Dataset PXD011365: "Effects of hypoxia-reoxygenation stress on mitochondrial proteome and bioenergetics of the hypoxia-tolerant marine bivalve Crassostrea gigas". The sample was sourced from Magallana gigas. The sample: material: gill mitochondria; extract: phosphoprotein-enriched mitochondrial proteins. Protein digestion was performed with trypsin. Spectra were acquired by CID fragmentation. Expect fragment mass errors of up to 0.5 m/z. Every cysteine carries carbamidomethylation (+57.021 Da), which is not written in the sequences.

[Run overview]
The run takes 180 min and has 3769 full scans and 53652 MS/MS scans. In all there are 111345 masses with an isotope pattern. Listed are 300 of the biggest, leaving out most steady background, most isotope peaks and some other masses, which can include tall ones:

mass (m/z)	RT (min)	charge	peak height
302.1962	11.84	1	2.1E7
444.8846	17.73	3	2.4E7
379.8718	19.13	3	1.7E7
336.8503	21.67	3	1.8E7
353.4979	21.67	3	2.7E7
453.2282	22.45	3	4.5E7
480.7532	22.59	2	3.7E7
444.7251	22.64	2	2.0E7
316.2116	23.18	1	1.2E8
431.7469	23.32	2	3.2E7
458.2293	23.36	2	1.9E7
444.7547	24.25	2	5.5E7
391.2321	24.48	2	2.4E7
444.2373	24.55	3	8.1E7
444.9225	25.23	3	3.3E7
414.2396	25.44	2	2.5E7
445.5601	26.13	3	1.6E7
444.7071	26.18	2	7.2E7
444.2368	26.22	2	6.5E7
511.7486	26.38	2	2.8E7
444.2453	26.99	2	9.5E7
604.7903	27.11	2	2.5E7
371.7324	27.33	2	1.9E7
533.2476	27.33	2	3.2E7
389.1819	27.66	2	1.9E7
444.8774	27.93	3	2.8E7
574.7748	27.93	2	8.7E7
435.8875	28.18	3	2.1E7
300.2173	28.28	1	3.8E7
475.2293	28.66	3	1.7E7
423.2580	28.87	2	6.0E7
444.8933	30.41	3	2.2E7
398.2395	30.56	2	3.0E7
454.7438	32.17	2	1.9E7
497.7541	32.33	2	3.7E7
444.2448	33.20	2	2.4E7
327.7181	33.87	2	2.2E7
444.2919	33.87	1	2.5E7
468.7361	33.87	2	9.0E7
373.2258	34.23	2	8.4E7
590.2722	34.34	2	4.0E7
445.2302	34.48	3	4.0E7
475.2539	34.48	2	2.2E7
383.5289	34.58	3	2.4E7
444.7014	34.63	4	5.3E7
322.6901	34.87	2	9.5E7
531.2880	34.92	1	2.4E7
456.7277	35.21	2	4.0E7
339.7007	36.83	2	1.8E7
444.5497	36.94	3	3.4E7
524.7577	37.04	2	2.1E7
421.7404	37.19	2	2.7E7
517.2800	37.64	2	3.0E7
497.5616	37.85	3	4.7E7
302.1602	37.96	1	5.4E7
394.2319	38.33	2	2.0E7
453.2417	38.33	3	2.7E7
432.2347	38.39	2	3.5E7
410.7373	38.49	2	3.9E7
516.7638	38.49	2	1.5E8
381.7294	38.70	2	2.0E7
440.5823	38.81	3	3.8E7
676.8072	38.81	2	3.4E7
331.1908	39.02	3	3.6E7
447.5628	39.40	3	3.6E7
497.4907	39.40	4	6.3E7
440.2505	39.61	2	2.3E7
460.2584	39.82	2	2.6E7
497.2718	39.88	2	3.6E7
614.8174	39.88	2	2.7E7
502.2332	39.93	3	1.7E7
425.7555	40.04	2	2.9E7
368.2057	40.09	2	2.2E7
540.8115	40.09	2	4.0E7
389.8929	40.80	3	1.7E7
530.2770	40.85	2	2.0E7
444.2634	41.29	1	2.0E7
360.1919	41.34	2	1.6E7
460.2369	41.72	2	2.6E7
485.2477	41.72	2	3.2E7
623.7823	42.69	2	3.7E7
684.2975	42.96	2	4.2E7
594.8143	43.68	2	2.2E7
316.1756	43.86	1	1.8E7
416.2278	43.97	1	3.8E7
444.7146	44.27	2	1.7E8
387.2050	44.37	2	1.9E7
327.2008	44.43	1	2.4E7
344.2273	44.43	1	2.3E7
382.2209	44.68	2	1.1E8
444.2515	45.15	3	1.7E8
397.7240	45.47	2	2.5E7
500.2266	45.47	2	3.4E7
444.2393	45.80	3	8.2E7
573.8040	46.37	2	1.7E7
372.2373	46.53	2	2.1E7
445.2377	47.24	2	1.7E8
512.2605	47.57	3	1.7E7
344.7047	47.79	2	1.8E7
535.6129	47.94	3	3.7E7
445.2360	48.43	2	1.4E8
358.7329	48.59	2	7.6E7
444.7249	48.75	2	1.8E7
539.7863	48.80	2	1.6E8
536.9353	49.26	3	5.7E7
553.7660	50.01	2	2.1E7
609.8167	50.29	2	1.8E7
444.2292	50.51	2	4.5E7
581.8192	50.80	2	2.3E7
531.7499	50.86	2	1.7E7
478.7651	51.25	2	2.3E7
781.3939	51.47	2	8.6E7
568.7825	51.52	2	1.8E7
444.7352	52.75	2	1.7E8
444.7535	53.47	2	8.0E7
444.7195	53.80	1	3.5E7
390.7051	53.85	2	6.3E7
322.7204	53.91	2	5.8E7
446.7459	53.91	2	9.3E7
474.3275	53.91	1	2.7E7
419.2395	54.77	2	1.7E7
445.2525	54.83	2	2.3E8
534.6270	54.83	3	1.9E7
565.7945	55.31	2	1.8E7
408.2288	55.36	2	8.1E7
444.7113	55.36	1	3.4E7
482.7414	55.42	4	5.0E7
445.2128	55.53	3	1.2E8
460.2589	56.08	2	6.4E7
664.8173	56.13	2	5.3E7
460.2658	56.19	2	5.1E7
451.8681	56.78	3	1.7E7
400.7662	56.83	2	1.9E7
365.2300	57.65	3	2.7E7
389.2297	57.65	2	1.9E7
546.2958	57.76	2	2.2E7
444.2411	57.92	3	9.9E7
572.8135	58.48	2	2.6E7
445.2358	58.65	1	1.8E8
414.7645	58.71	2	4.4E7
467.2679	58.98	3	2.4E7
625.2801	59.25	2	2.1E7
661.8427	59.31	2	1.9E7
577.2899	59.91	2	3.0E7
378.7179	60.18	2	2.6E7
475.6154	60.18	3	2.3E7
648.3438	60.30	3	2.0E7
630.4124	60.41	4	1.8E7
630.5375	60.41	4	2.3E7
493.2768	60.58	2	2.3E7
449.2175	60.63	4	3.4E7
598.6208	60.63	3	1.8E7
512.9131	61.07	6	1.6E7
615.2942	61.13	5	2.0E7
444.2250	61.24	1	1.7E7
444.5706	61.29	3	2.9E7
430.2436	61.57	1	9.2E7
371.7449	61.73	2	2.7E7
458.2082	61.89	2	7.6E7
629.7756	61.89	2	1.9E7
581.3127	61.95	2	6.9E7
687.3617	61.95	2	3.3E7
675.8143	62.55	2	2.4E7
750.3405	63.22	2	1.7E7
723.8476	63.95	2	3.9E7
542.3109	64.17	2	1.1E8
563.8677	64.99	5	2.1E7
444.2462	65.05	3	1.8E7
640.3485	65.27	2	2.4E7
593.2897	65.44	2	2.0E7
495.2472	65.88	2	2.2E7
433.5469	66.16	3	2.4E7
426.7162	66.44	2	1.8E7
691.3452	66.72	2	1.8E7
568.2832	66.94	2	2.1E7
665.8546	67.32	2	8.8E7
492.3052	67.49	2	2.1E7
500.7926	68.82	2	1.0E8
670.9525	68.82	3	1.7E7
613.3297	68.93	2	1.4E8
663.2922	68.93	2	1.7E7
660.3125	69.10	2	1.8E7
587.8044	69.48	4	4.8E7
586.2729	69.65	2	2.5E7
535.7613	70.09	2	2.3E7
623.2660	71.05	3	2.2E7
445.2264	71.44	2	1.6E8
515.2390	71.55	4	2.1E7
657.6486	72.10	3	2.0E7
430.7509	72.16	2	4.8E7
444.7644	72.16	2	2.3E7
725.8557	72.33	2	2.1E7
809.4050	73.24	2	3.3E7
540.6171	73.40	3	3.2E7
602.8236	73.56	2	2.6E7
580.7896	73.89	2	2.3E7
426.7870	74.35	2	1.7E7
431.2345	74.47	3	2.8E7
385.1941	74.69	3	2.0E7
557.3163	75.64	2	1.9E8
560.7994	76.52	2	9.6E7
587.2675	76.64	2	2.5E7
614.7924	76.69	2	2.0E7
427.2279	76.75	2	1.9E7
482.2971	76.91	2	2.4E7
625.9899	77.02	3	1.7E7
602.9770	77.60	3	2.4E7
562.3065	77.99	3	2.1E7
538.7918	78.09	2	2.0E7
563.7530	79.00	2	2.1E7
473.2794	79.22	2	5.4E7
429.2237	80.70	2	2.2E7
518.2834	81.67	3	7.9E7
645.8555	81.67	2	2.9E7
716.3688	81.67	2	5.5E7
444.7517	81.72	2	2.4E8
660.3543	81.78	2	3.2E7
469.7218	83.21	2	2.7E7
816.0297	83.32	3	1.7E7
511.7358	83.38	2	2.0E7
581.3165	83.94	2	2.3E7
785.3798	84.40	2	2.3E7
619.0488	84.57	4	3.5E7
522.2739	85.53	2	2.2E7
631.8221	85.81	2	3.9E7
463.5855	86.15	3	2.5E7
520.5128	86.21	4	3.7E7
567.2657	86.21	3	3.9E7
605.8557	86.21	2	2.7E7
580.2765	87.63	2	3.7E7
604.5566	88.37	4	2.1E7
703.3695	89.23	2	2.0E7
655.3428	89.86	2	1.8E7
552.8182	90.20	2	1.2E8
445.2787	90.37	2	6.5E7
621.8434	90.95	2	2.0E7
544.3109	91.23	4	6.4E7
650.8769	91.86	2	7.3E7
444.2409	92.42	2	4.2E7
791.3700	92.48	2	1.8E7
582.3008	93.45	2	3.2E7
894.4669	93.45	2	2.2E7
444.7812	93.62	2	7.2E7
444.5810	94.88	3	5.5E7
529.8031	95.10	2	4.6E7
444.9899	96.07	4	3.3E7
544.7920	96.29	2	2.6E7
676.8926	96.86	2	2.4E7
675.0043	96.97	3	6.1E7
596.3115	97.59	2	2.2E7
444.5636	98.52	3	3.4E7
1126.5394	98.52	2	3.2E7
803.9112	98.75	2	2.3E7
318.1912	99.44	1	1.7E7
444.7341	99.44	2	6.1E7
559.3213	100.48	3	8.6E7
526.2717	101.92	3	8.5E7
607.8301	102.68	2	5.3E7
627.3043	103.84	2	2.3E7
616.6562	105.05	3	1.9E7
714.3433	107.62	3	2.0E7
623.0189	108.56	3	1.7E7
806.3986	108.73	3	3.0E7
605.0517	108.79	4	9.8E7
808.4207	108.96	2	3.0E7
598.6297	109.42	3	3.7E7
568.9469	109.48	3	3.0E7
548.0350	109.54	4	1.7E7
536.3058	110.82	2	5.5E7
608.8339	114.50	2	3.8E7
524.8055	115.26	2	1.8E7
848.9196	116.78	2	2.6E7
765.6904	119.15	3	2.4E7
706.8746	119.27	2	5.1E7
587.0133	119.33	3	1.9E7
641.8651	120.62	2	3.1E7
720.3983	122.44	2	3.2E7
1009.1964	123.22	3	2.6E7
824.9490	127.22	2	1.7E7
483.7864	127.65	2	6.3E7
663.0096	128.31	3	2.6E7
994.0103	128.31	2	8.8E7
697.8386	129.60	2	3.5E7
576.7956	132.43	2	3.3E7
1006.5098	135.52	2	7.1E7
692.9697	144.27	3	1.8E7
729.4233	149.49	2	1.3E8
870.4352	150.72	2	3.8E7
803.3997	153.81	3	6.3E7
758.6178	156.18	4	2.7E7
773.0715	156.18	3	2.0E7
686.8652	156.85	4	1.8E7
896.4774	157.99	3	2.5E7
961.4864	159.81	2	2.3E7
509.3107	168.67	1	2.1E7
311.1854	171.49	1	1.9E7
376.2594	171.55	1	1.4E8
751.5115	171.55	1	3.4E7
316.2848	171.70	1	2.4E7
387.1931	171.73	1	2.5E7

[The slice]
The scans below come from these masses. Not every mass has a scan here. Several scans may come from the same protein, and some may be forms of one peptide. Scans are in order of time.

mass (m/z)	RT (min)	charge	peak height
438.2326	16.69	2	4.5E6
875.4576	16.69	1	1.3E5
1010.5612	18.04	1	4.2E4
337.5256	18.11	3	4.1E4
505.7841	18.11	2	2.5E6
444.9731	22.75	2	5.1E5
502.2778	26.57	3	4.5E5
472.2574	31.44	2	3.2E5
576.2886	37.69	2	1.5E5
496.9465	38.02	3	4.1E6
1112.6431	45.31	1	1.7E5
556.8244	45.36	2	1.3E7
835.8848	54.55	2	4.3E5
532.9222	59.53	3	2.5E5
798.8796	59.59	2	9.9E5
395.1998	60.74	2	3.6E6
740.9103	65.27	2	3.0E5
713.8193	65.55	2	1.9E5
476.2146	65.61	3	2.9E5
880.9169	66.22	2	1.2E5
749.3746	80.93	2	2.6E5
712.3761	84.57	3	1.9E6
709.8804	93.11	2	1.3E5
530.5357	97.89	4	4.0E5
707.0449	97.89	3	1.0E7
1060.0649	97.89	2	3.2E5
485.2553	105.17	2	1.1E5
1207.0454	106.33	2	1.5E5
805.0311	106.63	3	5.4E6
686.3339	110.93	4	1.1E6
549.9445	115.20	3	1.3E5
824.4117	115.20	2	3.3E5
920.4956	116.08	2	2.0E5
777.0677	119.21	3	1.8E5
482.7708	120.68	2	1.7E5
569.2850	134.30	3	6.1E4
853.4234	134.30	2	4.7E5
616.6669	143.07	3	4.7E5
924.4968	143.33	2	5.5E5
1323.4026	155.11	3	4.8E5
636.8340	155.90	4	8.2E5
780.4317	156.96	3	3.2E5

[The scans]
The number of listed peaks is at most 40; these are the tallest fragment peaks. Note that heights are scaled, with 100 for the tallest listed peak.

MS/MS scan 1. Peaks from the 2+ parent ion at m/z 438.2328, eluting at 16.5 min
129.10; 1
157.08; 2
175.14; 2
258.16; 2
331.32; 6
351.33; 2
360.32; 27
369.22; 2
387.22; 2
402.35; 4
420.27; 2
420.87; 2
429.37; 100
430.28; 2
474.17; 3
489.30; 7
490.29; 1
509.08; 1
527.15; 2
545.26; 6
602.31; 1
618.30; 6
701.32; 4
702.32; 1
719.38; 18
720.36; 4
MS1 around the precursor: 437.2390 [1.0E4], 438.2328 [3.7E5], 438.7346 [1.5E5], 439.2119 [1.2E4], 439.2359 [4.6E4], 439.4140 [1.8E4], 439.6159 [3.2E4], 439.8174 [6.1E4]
Candidates, best first: {"GVTESAGVR": 0.99}
Fragment matches:
y1 175.14
y3 331.32
y4 402.35
y5 489.30
y6 618.30
y7 719.38
y7 2+ 360.32
b3 258.16
b4 387.22
b5 474.17
b6 545.26
b7 602.31
b4-H2O 369.22
a2 129.10
precursor-H2O 2+ 429.37
y5 isotope 490.29
y7 isotope 720.36

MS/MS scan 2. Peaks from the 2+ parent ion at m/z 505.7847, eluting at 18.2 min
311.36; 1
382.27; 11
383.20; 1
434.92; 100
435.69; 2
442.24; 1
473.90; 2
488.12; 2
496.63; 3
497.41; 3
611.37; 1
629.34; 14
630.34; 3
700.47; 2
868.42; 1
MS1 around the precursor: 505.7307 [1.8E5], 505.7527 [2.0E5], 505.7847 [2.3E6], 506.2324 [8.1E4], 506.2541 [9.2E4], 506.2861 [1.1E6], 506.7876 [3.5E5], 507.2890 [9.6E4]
Candidates, best first: {"AAPAAPSAVQK": 0.90}
Fragment matches:
y6 629.34
y9 2+ 434.92
b5 382.27
precursor-H2O 2+ 496.63
b5 isotope 383.20
y6 isotope 630.34

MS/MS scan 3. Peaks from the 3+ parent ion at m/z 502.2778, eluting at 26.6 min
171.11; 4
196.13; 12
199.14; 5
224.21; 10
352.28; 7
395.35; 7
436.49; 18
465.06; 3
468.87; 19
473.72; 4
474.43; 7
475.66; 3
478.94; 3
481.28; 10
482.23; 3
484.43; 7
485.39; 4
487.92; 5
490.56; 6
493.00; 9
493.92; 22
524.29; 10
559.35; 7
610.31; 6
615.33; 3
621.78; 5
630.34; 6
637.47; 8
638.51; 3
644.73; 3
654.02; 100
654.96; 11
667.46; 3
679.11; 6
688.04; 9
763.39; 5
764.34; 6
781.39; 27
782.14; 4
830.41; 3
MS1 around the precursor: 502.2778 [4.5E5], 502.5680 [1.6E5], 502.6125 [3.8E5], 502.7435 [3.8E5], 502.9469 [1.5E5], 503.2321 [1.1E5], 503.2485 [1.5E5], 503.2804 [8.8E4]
Candidates, best first: {"TPPQKPSPLPM[+15.9949]PAK": 0.60, "none of these": 0.40}
Fragment matches:
y5 559.35
y12 2+ 654.02
y12 3+ 436.49
b2 199.14
b9 2+ 473.72
a2 171.11
a5 524.29
y13 3+ or y9-NH3 2+ 468.87

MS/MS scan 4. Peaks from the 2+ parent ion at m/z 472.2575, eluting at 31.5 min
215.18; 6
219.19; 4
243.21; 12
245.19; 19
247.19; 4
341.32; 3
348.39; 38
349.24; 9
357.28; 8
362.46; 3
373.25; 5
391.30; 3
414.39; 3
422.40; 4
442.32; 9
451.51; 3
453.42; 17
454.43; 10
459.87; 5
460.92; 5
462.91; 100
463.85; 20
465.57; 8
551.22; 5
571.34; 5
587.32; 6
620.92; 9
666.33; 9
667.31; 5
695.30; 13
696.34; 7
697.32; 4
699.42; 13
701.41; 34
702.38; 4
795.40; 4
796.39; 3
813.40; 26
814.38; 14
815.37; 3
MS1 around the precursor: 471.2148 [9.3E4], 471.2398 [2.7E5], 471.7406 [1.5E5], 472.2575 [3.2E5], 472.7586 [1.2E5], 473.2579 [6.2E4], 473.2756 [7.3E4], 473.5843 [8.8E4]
Candidates, best first: unidentified

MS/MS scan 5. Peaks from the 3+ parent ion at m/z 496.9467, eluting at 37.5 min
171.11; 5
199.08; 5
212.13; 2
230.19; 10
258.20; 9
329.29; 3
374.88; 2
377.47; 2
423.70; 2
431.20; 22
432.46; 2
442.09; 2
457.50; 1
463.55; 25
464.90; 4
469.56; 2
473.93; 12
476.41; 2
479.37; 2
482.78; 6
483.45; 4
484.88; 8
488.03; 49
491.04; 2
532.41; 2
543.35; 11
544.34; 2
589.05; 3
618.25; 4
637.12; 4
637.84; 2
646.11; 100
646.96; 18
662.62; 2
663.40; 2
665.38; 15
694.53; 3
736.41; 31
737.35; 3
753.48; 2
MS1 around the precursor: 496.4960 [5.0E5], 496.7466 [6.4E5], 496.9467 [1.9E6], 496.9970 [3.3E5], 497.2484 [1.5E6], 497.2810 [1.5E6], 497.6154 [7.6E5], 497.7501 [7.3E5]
Candidates, best first: {"TPPQKPSPLPMPAK": 0.90}
Fragment matches:
y5 543.35
y7 753.48
y7 2+ 377.47
y12 2+ 646.11
y12 3+ 431.20
y13 2+ 694.53
y13 3+ 463.55
b2 199.08
b7 736.41
b9 2+ 473.93
a2 171.11
y5 isotope 544.34
b7 isotope 737.35

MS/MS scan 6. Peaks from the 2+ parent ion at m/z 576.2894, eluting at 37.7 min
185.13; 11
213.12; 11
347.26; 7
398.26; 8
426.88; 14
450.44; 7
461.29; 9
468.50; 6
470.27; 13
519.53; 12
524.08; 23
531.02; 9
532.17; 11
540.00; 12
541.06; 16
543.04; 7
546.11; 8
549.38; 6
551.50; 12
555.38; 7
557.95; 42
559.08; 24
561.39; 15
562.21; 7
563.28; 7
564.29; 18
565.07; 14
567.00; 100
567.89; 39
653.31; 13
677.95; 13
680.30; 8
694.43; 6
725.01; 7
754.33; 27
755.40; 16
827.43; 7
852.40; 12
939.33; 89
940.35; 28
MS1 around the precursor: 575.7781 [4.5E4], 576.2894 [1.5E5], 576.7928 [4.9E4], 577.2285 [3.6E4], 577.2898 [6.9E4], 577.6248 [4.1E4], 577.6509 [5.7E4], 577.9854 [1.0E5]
Candidates, best first: {"LVGGATEYEGR": 0.99}
Fragment matches:
y4 524.08
y5 653.31
y6 754.33
y9 939.33
y9 2+ 470.27
b2 213.12
b5 398.26
a2 185.13
precursor-H2O 2+ 567.00
y6 isotope 755.40
y9 isotope 940.35

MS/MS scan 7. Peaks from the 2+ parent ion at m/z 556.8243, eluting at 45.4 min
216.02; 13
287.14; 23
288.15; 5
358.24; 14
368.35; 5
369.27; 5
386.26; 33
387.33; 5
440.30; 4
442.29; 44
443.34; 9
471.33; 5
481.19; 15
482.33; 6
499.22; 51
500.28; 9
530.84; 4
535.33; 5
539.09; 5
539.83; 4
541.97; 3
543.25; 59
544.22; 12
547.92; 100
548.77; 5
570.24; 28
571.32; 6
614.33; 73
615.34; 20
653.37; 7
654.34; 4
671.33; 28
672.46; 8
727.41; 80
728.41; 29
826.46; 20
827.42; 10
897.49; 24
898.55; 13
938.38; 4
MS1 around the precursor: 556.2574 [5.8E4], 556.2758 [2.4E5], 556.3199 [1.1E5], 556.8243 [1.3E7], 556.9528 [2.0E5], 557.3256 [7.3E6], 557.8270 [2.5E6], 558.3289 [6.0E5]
Candidates, best first: {"SQAVLATPAVR": 0.99}
Fragment matches:
y4 442.29
y5 543.25
y6 614.33
y7 727.41
y8 826.46
y9 897.49
b2 216.02
b3 287.14
b4 386.26
b5 499.22
b6 570.24
b7 671.33
b10 938.38
y9-H2O 2+ 440.30
b5-H2O 481.19
b7-H2O 653.37
a4 358.24
a5 471.33
precursor-H2O 2+ 547.92
b4 isotope 387.33
y4 isotope 443.34
b5 isotope 500.28
y5 isotope 544.22
b6 isotope 571.32
y6 isotope 615.34
b7 isotope 672.46
y7 isotope 728.41
y8 isotope 827.42
y9 isotope 898.55

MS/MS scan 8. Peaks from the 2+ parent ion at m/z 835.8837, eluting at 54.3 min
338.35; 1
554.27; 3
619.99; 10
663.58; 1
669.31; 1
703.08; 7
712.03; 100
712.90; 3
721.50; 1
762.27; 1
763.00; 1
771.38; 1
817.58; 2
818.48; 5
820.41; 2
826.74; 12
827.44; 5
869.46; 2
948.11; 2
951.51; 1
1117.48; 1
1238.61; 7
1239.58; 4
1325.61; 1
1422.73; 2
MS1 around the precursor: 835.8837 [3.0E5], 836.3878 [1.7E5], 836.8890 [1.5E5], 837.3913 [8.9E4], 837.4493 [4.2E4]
Candidates, best first: {"FTPSPSGQTVDSEYR": 0.99}
Fragment matches:
y4 554.27
y5 669.31
y7 869.46
y11 1238.61
y11 2+ 619.99
y13 1422.73
y13 2+ 712.03
b11 1117.48
y13-H2O 2+ 703.08
precursor-H2O 2+ 826.74
y11 isotope 1239.58

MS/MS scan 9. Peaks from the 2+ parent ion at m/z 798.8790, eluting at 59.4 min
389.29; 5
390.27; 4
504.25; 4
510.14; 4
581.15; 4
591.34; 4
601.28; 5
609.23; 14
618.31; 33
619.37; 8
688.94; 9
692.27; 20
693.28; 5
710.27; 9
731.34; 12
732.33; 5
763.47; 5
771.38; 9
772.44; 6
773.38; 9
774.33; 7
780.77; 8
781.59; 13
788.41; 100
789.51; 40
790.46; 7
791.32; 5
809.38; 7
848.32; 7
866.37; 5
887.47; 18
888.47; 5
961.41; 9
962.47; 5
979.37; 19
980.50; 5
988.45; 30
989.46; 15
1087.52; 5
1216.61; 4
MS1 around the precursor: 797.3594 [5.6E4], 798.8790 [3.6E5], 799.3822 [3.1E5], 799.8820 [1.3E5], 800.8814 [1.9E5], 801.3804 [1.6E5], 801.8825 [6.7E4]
Candidates, best first: {"GYCEVTVGINNSQR": 0.99}
Fragment matches:
y4 504.25
y5 618.31
y6 731.34
y7 788.41
y8 887.47
y9 988.45
y10 1087.52
y11 1216.61
y12 2+ 688.94
b4 510.14
b5 609.23
b6 710.27
b7 809.38
b8 866.37
b9 979.37
y5-NH3 601.28
y7-NH3 771.38
b5-H2O 591.34
b6-H2O 692.27
b8-H2O 848.32
b9-H2O 961.41
a5 581.15
y5 isotope 619.37
y6 isotope 732.33
y7-NH3 isotope 772.44
y7 isotope 789.51
y8 isotope 888.47
b9 isotope 980.50
y9 isotope 989.46

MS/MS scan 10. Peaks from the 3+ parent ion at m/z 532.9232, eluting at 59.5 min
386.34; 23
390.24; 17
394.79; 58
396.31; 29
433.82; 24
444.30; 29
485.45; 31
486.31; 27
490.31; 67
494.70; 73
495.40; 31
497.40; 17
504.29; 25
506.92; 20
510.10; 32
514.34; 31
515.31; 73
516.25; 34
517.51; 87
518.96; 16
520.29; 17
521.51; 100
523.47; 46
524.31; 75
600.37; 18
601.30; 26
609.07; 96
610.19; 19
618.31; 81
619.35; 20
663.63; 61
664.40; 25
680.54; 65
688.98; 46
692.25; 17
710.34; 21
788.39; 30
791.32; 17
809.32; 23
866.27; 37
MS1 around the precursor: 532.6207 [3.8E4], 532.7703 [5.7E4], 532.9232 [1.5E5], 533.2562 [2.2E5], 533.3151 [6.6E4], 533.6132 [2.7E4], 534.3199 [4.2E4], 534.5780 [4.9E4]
The same neutral mass as scan 9, at another charge and at about the same time. Recurring here: scan 9's b4, b6, b7, b8, y4, y5, y7 and y12 2+.
Candidates, best first: {"GYCEVTVGINNSQR": 0.90}
Fragment matches:
y3 390.24
y4 504.29
y5 618.31
y7 788.39
y7 2+ 394.79
y8 2+ 444.30
y9 2+ 494.70
y12 2+ 688.98
b4 510.10
b6 710.34
b7 809.32
b8 866.27
b8 2+ 433.82
b9 2+ 490.31
b6-H2O 692.25
b7-H2O 791.32
b7-H2O 2+ 396.31
y11 2+ or b5 609.07
y5 isotope 619.35

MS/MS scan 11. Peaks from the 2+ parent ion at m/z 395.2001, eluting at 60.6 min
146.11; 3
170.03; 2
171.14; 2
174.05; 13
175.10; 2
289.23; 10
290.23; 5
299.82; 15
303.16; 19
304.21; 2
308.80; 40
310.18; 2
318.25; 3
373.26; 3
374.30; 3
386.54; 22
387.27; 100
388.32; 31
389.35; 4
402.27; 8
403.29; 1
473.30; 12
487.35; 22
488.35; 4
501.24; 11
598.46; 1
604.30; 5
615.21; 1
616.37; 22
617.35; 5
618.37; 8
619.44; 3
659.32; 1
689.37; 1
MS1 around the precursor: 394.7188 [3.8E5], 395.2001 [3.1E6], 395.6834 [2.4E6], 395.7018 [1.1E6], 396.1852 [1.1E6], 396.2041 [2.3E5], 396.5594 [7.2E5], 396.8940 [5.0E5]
Candidates, best first: unassigned

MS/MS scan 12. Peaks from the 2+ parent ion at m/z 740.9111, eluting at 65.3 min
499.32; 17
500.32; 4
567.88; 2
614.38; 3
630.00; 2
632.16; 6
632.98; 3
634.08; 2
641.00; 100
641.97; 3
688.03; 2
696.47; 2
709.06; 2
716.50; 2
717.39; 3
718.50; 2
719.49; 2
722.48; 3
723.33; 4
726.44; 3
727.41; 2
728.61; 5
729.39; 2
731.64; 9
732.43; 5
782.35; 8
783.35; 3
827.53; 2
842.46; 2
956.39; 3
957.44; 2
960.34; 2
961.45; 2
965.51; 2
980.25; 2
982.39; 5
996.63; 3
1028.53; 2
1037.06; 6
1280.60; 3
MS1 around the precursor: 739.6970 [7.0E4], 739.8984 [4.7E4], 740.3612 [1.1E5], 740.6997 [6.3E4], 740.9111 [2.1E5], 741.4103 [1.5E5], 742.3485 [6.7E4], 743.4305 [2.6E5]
Candidates, best first: {"SIPNINVEDPVRK": 0.90}
Fragment matches:
y4 499.32
y5 614.38
y8 956.39
y11 1280.60
y11 2+ 641.00
b9 982.39
y6-NH3 726.44
precursor-H2O 2+ 731.64
y4 isotope 500.32
y8 isotope 957.44

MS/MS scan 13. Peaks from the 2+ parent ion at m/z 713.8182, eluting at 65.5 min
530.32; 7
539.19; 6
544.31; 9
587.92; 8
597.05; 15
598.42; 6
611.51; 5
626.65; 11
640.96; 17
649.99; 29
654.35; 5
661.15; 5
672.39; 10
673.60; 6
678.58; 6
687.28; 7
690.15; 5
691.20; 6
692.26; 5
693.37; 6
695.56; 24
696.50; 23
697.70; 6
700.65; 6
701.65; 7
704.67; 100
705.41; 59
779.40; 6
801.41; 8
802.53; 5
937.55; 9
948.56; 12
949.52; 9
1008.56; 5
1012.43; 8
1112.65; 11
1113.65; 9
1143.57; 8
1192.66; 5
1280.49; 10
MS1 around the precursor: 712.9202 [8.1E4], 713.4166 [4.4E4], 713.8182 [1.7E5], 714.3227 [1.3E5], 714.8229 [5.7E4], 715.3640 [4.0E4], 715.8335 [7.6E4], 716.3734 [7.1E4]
Candidates, best first: {"SFDEFEKEMHK": 0.99}
Fragment matches:
y4 544.31
y5 672.39
y6 801.41
y7 948.56
y9 1192.66
y9 2+ 597.05
b8 1012.43
b9 1143.57
b10 1280.49
b10 2+ 640.96
y5-H2O 654.35
y8-H2O 2+ 530.32
precursor-H2O 2+ 704.67
y6 isotope 802.53
y7 isotope 949.52

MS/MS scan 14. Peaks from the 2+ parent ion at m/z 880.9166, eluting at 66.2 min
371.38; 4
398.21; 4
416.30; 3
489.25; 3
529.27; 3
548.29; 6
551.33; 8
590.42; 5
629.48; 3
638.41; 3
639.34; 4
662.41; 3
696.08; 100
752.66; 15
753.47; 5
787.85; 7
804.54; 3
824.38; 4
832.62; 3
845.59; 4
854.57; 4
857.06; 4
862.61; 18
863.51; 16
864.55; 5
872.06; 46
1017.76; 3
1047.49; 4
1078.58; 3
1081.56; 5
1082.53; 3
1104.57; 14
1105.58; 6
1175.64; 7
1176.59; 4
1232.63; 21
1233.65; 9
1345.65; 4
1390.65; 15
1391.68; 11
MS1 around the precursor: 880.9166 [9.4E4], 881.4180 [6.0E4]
Candidates, best first: {"GEGGDIGAGDQTSDIQLK": 0.90}
Fragment matches:
y7 804.54
y9 1047.49
y10 1104.57
y11 1175.64
y12 1232.63
y16 2+ 787.85
b6 529.27
b5-H2O 398.21
b8-H2O 639.34
precursor-H2O 2+ 872.06
y10 isotope 1105.58
y11 isotope 1176.59
y12 isotope 1233.65

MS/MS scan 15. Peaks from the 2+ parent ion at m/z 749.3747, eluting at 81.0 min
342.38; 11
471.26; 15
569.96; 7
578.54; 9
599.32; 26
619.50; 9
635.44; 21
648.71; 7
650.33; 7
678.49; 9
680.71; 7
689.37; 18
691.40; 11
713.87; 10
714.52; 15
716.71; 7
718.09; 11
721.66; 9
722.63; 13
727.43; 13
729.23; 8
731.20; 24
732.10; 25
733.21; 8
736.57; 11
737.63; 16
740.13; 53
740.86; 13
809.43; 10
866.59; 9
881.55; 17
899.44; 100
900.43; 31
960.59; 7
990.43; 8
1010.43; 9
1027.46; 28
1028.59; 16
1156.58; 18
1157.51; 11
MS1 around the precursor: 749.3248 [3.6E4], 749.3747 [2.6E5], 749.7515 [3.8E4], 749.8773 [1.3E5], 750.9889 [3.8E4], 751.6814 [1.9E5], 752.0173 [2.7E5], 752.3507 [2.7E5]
Candidates, best first: {"DLLEQPISNDEPK": 0.99}
Fragment matches:
y6 689.37
y8 899.44
y9 1027.46
y10 1156.58
y11 2+ 635.44
b4 471.26
b5 599.32
b7 809.43
b9 1010.43
y10-H2O 2+ 569.96
precursor-H2O 2+ 740.13
y8 isotope 900.43
y9 isotope 1028.59
y10 isotope 1157.51

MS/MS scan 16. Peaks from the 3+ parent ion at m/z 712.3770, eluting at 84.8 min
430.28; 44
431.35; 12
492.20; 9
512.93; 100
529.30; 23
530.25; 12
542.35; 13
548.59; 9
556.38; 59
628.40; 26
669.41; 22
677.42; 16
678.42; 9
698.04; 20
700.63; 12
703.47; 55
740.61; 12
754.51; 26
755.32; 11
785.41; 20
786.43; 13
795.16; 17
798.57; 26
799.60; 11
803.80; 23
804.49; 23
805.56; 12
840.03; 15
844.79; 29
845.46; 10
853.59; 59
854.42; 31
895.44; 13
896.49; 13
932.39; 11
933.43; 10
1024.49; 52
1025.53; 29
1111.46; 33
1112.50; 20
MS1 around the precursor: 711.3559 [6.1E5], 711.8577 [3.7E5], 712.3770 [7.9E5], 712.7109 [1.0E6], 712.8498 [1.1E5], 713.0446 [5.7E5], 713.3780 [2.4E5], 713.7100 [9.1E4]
Candidates, best first: {"AAHNIGIAM[+15.9949]DTPEGLVVPSVK": 0.90}
Fragment matches:
y4 430.28
y5 529.30
y6 628.40
y8 798.57
y10 1024.49
y10 2+ 512.93
b7 677.42
b9 895.44
b11 1111.46
b11 2+ 556.38
b13 2+ 669.41
b14 2+ 698.04
b15 2+ 754.51
b16 2+ 803.80
b17 2+ 853.59
y4 isotope 431.35
y8 isotope 799.60
y10 isotope 1025.53
b11 isotope 1112.50

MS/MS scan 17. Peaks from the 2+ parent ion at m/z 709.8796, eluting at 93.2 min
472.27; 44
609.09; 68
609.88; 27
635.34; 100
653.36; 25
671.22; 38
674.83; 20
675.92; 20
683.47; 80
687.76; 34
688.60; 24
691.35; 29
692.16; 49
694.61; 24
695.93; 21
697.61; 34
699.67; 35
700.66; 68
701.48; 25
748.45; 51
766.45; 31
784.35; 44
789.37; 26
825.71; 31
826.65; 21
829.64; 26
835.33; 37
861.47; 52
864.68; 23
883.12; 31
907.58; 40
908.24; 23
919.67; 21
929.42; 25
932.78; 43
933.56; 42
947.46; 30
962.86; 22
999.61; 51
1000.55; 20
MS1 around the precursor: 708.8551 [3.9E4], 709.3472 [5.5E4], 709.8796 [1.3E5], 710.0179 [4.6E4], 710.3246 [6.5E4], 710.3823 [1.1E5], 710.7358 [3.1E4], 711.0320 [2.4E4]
Candidates, best first: {"TVDEIIIYPAER": 0.90}
Fragment matches:
y4 472.27
y5 635.34
y6 748.45
y7 861.47
b7 784.35
b8 947.46
b6-H2O 653.36
b7-H2O 766.45
b8-H2O 929.42
precursor-H2O 2+ 700.66

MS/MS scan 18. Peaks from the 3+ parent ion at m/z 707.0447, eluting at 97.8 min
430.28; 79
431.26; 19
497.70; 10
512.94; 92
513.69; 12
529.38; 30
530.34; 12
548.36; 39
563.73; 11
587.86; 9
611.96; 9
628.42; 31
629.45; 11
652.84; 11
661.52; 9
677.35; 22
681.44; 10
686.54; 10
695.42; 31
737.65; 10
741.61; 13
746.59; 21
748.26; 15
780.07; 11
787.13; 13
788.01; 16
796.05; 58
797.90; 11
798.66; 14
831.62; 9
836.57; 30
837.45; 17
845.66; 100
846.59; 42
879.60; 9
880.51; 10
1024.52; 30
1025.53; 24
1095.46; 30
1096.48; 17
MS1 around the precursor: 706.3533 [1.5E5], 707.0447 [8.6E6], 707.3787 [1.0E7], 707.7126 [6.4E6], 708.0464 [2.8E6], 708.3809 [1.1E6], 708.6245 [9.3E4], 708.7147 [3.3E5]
Relative to scan 16, the neutral mass is about 16.00 Da lighter. The peaks in common include scan 16's b7, y4, y5, y6, y8 and y10 2+. Shifted by that mass, divided by the ion's charge: that scan's b9 to 879.60, b11 to 1095.46, b11 2+ to 548.36, b13 2+ to 661.52, b15 2+ to 746.59.
Candidates, best first: {"AAHNIGIAMDTPEGLVVPSVK": 0.99}
Fragment matches:
y4 430.28
y5 529.38
y6 628.42
y7 741.61
y8 798.66
y10 2+ 512.94
y11 2+ 563.73
y13 2+ 686.54
b7 677.35
b8 748.26
b9 879.60
b10 2+ 497.70
b11 1095.46
b11 2+ 548.36
b13 2+ 661.52
b15 2+ 746.59
b16 2+ 796.05
b17 2+ 845.66
b12-H2O 2+ 587.86
b16-H2O 2+ 787.13
b17-H2O 2+ 836.57
y10 or y20 2+ 1024.52
y4 isotope 431.26
y5 isotope 530.34
y6 isotope 629.45
b11 isotope 1096.48

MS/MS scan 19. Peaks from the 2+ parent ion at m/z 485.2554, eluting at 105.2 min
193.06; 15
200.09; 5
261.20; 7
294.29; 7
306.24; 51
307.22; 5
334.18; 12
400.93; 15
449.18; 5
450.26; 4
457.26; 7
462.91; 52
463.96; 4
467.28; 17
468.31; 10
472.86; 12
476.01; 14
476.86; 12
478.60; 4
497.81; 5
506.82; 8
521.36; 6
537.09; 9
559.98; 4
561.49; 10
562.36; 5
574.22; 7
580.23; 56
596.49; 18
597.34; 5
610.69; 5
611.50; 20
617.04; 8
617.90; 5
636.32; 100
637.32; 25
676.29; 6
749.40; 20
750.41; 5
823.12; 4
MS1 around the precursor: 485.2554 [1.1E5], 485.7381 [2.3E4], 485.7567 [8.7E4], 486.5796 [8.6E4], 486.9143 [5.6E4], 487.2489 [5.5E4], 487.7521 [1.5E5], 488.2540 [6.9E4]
Candidates, best first: {"YGLDVKM[+15.9949]K": 0.50, "none of these": 0.50}
Fragment matches:
y4 521.36
y4 2+ 261.20
y5 636.32
y6 749.40
b3 334.18
b4 449.18
b6 676.29
a2 193.06
a3 306.24
y5 isotope 637.32
y6 isotope 750.41

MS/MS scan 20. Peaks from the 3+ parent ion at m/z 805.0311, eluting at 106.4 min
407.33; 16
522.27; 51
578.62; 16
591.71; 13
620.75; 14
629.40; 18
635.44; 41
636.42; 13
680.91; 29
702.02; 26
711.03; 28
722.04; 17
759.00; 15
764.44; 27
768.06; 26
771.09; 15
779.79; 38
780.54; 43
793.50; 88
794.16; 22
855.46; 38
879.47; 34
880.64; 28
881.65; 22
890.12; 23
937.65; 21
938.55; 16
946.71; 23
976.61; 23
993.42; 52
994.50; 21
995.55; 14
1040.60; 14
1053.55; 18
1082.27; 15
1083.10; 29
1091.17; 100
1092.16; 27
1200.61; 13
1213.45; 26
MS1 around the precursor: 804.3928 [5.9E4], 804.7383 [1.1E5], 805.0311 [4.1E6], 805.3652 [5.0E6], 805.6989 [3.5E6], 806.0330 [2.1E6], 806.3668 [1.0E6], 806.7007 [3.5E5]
Candidates, best first: {"TMTEAAHIPTFGYNDEIDMTR": 0.99}
Fragment matches:
y3 407.33
y4 522.27
y5 635.44
y6 764.44
y7 879.47
y8 993.42
y10 1213.45
y11 2+ 680.91
y13 2+ 779.79
y18 2+ 1040.60
y19 2+ 1091.17
b8 855.46
b10 1053.55
b11 1200.61
b12 2+ 629.40
b13 2+ 711.03
b14 2+ 768.06
b16 2+ 890.12
b17 2+ 946.71
b13-H2O 2+ 702.02
b14-H2O 2+ 759.00
b17-H2O 2+ 937.65
y5 isotope 636.42
y8 isotope 994.50

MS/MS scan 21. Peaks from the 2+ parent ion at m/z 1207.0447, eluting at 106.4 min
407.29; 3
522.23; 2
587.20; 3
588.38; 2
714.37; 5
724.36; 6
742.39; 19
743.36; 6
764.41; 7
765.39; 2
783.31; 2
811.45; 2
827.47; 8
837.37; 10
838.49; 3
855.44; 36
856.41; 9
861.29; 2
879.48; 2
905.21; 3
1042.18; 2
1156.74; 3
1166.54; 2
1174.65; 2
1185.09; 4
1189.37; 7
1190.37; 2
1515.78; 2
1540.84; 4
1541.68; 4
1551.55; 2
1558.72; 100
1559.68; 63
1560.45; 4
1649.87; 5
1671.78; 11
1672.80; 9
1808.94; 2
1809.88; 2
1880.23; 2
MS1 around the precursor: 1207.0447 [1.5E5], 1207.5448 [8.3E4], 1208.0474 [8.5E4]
The same neutral mass as scan 20, in a different charge state and at about the same time. Shared peaks include that scan's b8, y3, y4, y6 and y7.
Candidates, best first: {"TMTEAAHIPTFGYNDEIDMTR": 0.90}
Fragment matches:
y3 407.29
y4 522.23
y6 764.41
y7 879.48
y13 1558.72
y14 1671.78
y15 1808.94
y15 2+ 905.21
b7 742.39
b8 855.44
b15 1649.87
y13-H2O 1540.84
y13-NH3 1541.68
b6-H2O 587.20
b7-H2O 724.36
b8-H2O 837.37
a7 714.37
a8 827.47
b7 isotope 743.36
y6 isotope 765.39
b8 isotope 856.41
y13 isotope 1559.68
y14 isotope 1672.80
y15 isotope 1809.88

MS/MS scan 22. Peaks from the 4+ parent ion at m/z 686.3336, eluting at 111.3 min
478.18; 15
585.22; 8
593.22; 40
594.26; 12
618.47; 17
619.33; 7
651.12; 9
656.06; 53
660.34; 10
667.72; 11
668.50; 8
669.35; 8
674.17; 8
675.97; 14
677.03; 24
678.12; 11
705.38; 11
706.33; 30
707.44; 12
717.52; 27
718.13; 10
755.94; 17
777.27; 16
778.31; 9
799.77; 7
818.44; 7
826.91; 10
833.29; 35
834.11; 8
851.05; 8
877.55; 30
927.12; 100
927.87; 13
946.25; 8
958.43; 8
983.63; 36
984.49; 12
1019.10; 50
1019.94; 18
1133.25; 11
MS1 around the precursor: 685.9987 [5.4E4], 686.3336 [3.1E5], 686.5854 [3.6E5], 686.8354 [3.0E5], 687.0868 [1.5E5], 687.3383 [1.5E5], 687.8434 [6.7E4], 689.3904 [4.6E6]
Candidates, best first: no peptide assigned

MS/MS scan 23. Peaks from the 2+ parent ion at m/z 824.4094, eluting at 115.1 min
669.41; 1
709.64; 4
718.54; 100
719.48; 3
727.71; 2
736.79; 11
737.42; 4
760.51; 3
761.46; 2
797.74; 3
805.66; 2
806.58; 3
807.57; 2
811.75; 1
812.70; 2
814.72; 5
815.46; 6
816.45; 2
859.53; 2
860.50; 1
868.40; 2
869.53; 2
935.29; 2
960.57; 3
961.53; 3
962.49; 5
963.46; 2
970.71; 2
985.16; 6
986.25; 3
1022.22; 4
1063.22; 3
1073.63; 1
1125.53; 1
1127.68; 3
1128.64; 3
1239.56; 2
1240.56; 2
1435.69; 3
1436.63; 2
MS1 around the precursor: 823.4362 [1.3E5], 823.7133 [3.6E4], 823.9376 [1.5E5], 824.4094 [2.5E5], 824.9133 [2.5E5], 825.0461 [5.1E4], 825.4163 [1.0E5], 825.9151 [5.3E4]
Candidates, best first: {"LVPVNYFGSGYFER": 0.90}
Fragment matches:
y8 962.49
y10 1239.56
y12 1435.69
y12 2+ 718.54
b9-NH3 960.57
y8 isotope 963.46
y10 isotope 1240.56
y12 isotope 1436.63

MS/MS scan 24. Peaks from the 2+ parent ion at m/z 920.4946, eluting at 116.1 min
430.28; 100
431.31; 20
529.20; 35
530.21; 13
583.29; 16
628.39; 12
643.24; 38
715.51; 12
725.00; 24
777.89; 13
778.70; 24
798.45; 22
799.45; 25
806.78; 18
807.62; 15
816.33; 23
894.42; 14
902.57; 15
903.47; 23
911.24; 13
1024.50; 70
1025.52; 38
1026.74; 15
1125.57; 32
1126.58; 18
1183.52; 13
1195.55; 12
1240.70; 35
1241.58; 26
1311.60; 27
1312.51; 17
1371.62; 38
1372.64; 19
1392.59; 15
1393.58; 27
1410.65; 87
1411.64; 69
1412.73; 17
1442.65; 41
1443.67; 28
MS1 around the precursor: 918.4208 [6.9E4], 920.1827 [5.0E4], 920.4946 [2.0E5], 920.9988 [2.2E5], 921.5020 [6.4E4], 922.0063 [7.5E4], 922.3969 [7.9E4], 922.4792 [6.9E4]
Compared with scan 18, the neutral mass is about 279.14 Da lighter. The peaks in common include that scan's y4, y5, y6 and y8. Shifted by that mass: scan 18's b11 to 816.33 (b8 here).
Candidates, best first: {"NIGIAMDTPEGLVVPSVK": 0.99}
Fragment matches:
y4 430.28
y5 529.20
y6 628.39
y8 798.45
y10 1024.50
y11 1125.57
y12 1240.70
y13 1371.62
y14 1442.65
y15 2+ 778.70
y16 2+ 806.78
b8 816.33
b13 1311.60
b14 1410.65
b6-NH3 583.29
b12-NH3 1195.55
b14-H2O 1392.59
b14-NH3 1393.58
precursor-H2O 2+ 911.24
y4 isotope 431.31
y5 isotope 530.21
y10 isotope 1025.52
y11 isotope 1126.58
y12 isotope 1241.58
b13 isotope 1312.51
y13 isotope 1372.64
b14 isotope 1411.64
y14 isotope 1443.67

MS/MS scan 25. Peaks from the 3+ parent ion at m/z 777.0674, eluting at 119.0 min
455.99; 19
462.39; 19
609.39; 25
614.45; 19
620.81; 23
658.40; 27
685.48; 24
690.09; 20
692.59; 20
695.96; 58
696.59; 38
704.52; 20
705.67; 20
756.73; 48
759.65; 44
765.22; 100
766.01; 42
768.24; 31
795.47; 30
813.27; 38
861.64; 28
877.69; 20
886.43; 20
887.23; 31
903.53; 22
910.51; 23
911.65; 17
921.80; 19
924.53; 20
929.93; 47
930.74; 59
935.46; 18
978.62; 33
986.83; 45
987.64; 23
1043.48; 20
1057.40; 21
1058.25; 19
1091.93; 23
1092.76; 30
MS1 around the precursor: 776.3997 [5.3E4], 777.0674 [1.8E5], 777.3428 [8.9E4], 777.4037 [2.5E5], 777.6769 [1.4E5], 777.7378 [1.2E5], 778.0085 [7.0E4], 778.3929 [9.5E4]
Candidates, best first: {"EDILSFIKDQETPKAPSPADK": 0.99}
Fragment matches:
y6 614.45
y7 685.48
y9 910.51
y13 2+ 692.59
y14 2+ 756.73
y16 2+ 886.43
y17 2+ 929.93
y18 2+ 986.83
y18 3+ 658.40
y19 3+ 695.96
y16-H2O 2+ 877.69
y9 2+ or y13-H2O 3+ 455.99
y8 or y15 2+ 813.27
b9-H2O or y19 2+ 1043.48
y9 isotope 911.65

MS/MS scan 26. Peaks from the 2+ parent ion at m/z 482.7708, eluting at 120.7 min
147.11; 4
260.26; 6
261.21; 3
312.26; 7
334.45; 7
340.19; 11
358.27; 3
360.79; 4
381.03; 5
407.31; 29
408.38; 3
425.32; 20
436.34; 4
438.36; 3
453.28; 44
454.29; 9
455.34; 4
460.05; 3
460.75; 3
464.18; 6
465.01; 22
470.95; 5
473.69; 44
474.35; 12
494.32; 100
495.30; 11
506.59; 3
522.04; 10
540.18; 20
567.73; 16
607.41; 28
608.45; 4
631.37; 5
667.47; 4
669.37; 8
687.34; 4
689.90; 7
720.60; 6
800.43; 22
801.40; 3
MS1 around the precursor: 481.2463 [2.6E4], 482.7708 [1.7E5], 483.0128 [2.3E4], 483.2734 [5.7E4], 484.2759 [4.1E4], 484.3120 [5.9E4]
Candidates, best first: {"EDILSFIK": 0.99}
Fragment matches:
y1 147.11
y2 260.26
y3 407.31
y4 494.32
y5 607.41
y6 720.60
y6 2+ 360.79
b3 358.27
b3-H2O 340.19
b4-H2O 453.28
b6-H2O 687.34
b7-H2O 800.43
precursor-H2O 2+ 473.69
y3 isotope 408.38
b4-H2O isotope 454.29
y4 isotope 495.30
y5 isotope 608.45
b7-H2O isotope 801.40

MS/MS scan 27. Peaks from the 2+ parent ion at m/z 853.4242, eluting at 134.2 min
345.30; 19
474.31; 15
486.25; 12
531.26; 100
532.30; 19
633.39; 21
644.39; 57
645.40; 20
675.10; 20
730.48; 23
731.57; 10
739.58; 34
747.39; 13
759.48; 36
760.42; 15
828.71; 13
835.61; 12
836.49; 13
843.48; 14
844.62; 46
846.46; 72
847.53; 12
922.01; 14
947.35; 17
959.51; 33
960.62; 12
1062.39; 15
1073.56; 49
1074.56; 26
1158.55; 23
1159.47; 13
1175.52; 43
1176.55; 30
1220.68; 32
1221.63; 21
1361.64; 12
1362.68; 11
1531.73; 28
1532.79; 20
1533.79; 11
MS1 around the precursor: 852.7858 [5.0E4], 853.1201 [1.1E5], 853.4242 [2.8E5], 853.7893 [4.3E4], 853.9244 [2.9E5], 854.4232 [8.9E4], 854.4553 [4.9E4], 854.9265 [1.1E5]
Candidates, best first: {"DIEQFNLSDIGEGIR": 0.99}
Fragment matches:
y3 345.30
y4 474.31
y5 531.26
y6 644.39
y7 759.48
y8 846.46
y9 959.51
y10 1073.56
y11 1220.68
y12 2+ 675.10
y13 2+ 739.58
b4 486.25
b5 633.39
b6 747.39
b8 947.35
b9 1062.39
b10 1175.52
b12 1361.64
b14 1531.73
b7-NH3 843.48
b10-NH3 1158.55
y13-H2O 2+ or b6-NH3 730.48
precursor-H2O 2+ 844.62
y5 isotope 532.30
y6 isotope 645.40
y7 isotope 760.42
y8 isotope 847.53
y9 isotope 960.62
y10 isotope 1074.56
b10-NH3 isotope 1159.47
b10 isotope 1176.55
y11 isotope 1221.63
b12 isotope 1362.68
b14 isotope 1532.79

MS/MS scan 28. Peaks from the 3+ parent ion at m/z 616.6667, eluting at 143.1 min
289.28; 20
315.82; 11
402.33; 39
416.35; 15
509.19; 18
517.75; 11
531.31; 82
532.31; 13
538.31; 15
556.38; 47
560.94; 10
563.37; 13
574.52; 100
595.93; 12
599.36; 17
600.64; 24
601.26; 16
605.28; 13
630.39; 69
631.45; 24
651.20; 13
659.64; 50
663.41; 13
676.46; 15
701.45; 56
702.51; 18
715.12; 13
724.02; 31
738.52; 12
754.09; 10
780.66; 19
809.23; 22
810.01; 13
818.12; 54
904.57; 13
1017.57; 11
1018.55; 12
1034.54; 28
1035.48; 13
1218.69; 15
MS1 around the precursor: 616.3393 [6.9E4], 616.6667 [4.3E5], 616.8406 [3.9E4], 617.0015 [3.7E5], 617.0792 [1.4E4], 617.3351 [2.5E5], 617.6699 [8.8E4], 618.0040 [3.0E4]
Candidates, best first: {"NVQTLSIYDIAVELNR": 0.99}
Fragment matches:
y2 289.28
y3 402.33
y4 531.31
y5 630.39
y5 2+ 315.82
y6 701.45
y13 2+ 754.09
y14 2+ 818.12
b5 556.38
b9 1034.54
b9 2+ 517.75
b10 2+ 574.52
b11 1218.69
b12 2+ 659.64
b13 2+ 724.02
b14 2+ 780.66
b7-H2O 738.52
b9-NH3 1017.57
b13-H2O 2+ 715.12
y4 isotope 532.31
y5 isotope 631.45
y6 isotope 702.51
b9 isotope 1035.48

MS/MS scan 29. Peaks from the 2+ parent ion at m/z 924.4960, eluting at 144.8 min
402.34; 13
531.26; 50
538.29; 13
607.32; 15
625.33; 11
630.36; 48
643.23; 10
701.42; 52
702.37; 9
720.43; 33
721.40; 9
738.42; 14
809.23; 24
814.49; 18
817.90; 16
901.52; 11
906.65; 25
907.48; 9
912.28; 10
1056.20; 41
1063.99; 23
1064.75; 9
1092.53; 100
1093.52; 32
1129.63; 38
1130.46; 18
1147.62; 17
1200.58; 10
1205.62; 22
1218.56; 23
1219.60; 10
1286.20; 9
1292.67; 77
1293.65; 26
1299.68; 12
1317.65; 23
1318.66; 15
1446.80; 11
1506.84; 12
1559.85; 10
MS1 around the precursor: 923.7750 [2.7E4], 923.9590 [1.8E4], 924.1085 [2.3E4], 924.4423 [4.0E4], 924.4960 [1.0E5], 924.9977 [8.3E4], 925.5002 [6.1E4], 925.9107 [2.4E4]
The same neutral mass as scan 28, at another charge, but 2 min later. Recurring here: scan 28's b11, y3, y4, y5, y6 and y14 2+.
Candidates, best first: {"NVQTLSIYDIAVELNR": 0.99}
Fragment matches:
y3 402.34
y4 531.26
y5 630.36
y6 701.42
y7 814.49
y9 1092.53
y10 1205.62
y11 1292.67
y13 1506.84
y14 2+ 817.90
b6 643.23
b10 1147.62
b11 1218.56
b12 1317.65
b13 1446.80
b14 1559.85
b5-H2O 538.29
b6-H2O 625.33
b7-H2O 738.42
b8-H2O 901.52
b10-H2O 1129.63
b11-H2O 1200.58
b12-H2O 1299.68
y6 isotope 702.37
y9 isotope 1093.52
b10-H2O isotope 1130.46
b11 isotope 1219.60
y11 isotope 1293.65
b12 isotope 1318.66

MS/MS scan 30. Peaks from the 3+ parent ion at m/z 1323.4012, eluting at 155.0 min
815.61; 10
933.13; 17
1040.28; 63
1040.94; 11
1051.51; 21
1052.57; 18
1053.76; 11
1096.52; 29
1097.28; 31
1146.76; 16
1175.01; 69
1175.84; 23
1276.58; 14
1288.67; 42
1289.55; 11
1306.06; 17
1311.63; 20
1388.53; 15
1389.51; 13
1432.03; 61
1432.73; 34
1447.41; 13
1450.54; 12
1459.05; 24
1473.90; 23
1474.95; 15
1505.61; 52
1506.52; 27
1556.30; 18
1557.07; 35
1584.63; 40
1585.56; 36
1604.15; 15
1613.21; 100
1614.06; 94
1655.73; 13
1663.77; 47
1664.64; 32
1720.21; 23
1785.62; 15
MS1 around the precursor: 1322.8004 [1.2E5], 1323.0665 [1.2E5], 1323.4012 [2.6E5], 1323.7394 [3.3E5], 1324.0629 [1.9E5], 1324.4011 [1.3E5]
Candidates, best first: {"LTNAELTGGTFSLSNIGVIGGTYARPVILPPEVAIGALGK picked at isotope +1": 0.25, "LTNAELTGGTFSLSN[+0.9840]IGVIGGTYARPVILPPEVAIGALGK": 0.05, "none of these": 0.70}
Fragment matches for the first candidate:
y11 1051.51
y15 1473.90
y21 2+ 1040.28
y22 2+ 1096.52
y24 2+ 1175.01
y26 2+ 1288.67
y28 2+ 1388.53
y29 2+ 1432.03
y30 2+ 1505.61
y32 2+ 1584.63
y33 2+ 1613.21
y34 2+ 1663.77
y35 2+ 1720.21
b29 2+ 1459.05
y31 2+ or b31 2+ 1556.30
y15 isotope 1474.95

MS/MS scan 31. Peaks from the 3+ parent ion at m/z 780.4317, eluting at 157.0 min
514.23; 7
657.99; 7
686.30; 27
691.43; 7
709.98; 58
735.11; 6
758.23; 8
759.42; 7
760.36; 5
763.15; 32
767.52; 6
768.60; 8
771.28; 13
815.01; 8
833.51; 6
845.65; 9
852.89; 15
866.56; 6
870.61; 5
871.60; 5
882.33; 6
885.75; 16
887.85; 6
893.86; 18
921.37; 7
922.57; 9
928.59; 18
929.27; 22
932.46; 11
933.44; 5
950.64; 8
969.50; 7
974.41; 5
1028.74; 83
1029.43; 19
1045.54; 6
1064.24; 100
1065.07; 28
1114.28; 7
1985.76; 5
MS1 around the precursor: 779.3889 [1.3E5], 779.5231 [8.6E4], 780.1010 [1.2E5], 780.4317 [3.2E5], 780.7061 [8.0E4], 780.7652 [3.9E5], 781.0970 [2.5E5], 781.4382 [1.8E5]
Candidates, best first: none found

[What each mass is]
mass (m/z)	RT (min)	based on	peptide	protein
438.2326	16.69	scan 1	GVTESAGVR	Dihydrolipoamide acetyltransferase component of pyruvate dehydrogenase complex (A0A8W8IKB9)
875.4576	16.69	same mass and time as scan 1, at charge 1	GVTESAGVR	Dihydrolipoamide acetyltransferase component of pyruvate dehydrogenase complex (A0A8W8IKB9)
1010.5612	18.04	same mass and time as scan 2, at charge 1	AAPAAPSAVQK	Dihydrolipoamide acetyltransferase component of pyruvate dehydrogenase complex (A0A8W8IKB9)
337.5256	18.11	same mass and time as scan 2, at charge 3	AAPAAPSAVQK	Dihydrolipoamide acetyltransferase component of pyruvate dehydrogenase complex (A0A8W8IKB9)
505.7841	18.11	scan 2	AAPAAPSAVQK	Dihydrolipoamide acetyltransferase component of pyruvate dehydrogenase complex (A0A8W8IKB9)
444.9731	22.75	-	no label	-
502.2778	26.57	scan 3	TPPQKPSPLPM[+15.9949]PAK (uncertain)	Dihydrolipoamide acetyltransferase component of pyruvate dehydrogenase complex (A0A8W8IKB9), if the peptide is right
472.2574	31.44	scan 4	no label	-
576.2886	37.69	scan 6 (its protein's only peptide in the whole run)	LVGGATEYEGR	Deleted in malignant brain tumors 1 protein (A0A8W8MSM1) (rests on one peptide)
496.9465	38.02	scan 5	TPPQKPSPLPMPAK	Dihydrolipoamide acetyltransferase component of pyruvate dehydrogenase complex (A0A8W8IKB9)
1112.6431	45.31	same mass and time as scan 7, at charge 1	SQAVLATPAVR	Dihydrolipoamide acetyltransferase component of pyruvate dehydrogenase complex (A0A8W8IKB9)
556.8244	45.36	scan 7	SQAVLATPAVR	Dihydrolipoamide acetyltransferase component of pyruvate dehydrogenase complex (A0A8W8IKB9)
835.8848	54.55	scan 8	FTPSPSGQTVDSEYR	Uncharacterized protein (A0A8W8N1S0)
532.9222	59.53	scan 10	GYCEVTVGINNSQR	Uncharacterized protein (A0A8W8N1S0)
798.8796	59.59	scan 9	GYCEVTVGINNSQR	Uncharacterized protein (A0A8W8N1S0)
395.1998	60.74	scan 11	no label	-
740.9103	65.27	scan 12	SIPNINVEDPVRK	Laccase-24 (K1QYL2)
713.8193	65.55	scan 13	SFDEFEKEMHK	Protein lethal(2)essential for life (K1RFF7)
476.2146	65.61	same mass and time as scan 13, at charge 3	SFDEFEKEMHK	Protein lethal(2)essential for life (K1RFF7)
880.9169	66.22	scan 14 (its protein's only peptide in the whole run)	GEGGDIGAGDQTSDIQLK	Sodium-coupled monocarboxylate transporter 1 (A0A8W8NRT7) (rests on one peptide)
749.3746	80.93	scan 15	DLLEQPISNDEPK	Neprilysin (A0A8W8K1L3)
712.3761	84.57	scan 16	AAHNIGIAM[+15.9949]DTPEGLVVPSVK	Dihydrolipoamide acetyltransferase component of pyruvate dehydrogenase complex (A0A8W8IKB9)
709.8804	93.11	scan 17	TVDEIIIYPAER	Laccase-24 (K1QYL2)
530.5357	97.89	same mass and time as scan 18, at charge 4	AAHNIGIAMDTPEGLVVPSVK	Dihydrolipoamide acetyltransferase component of pyruvate dehydrogenase complex (A0A8W8IKB9)
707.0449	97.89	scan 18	AAHNIGIAMDTPEGLVVPSVK	Dihydrolipoamide acetyltransferase component of pyruvate dehydrogenase complex (A0A8W8IKB9)
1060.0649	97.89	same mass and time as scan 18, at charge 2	AAHNIGIAMDTPEGLVVPSVK	Dihydrolipoamide acetyltransferase component of pyruvate dehydrogenase complex (A0A8W8IKB9)
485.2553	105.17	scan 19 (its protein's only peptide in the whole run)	YGLDVKM[+15.9949]K (uncertain)	Uncharacterized protein (K1PV50), if the peptide is right (rests on one peptide)
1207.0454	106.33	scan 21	TMTEAAHIPTFGYNDEIDMTR	Dihydrolipoamide acetyltransferase component of pyruvate dehydrogenase complex (A0A8W8IKB9)
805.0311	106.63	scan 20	TMTEAAHIPTFGYNDEIDMTR	Dihydrolipoamide acetyltransferase component of pyruvate dehydrogenase complex (A0A8W8IKB9)
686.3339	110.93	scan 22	no label	-
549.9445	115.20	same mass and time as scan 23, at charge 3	LVPVNYFGSGYFER	Protein lethal(2)essential for life (K1RFF7)
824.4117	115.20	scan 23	LVPVNYFGSGYFER	Protein lethal(2)essential for life (K1RFF7)
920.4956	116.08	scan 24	NIGIAMDTPEGLVVPSVK	Dihydrolipoamide acetyltransferase component of pyruvate dehydrogenase complex (A0A8W8IKB9)
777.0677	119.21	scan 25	EDILSFIKDQETPKAPSPADK	Dihydrolipoamide acetyltransferase component of pyruvate dehydrogenase complex (A0A8W8IKB9)
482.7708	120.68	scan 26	EDILSFIK	Dihydrolipoamide acetyltransferase component of pyruvate dehydrogenase complex (A0A8W8IKB9)
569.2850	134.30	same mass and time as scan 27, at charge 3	DIEQFNLSDIGEGIR	Dihydrolipoamide acetyltransferase component of pyruvate dehydrogenase complex (A0A8W8IKB9)
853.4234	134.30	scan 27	DIEQFNLSDIGEGIR	Dihydrolipoamide acetyltransferase component of pyruvate dehydrogenase complex (A0A8W8IKB9)
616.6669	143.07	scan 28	NVQTLSIYDIAVELNR	Dihydrolipoamide acetyltransferase component of pyruvate dehydrogenase complex (A0A8W8IKB9)
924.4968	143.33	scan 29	NVQTLSIYDIAVELNR	Dihydrolipoamide acetyltransferase component of pyruvate dehydrogenase complex (A0A8W8IKB9)
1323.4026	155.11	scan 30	LTNAELTGGTFSLSNIGVIGGTYARPVILPPEVAIGALGK picked at isotope +1 (only a guess)	Dihydrolipoamide acetyltransferase component of pyruvate dehydrogenase complex (A0A8W8IKB9), if the peptide is right
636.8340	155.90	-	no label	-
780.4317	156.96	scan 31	no label	-

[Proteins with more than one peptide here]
- Scans 1, 2, 5, 7, 16, 18, 20, 21, 24, 25, 26, 27, 28 and 29: 11 peptides of Dihydrolipoamide acetyltransferase component of pyruvate dehydrogenase complex (A0A8W8IKB9, Magallana gigas). These scans cover residues 59-73, 168-178, 203-248, 273-293, 303-311 and 347-383 of its 489 residues. Scans 3 and 30 may belong here too.
- Scans 8, 9 and 10: 2 peptides of Uncharacterized protein (A0A8W8N1S0, Magallana gigas). These scans cover residues 75-88 and 110-124 of its 354 residues.
- Scans 12 and 17: 2 peptides of Laccase-24 (CGI_10017375, K1QYL2, Magallana gigas). These scans cover residues 354-365 and 605-617 of its 731 residues.
- Scans 13 and 23: 2 peptides of Protein lethal(2)essential for life (CGI_10011375, K1RFF7, Magallana gigas). These scans cover residues 4-17 and 32-42 of its 180 residues.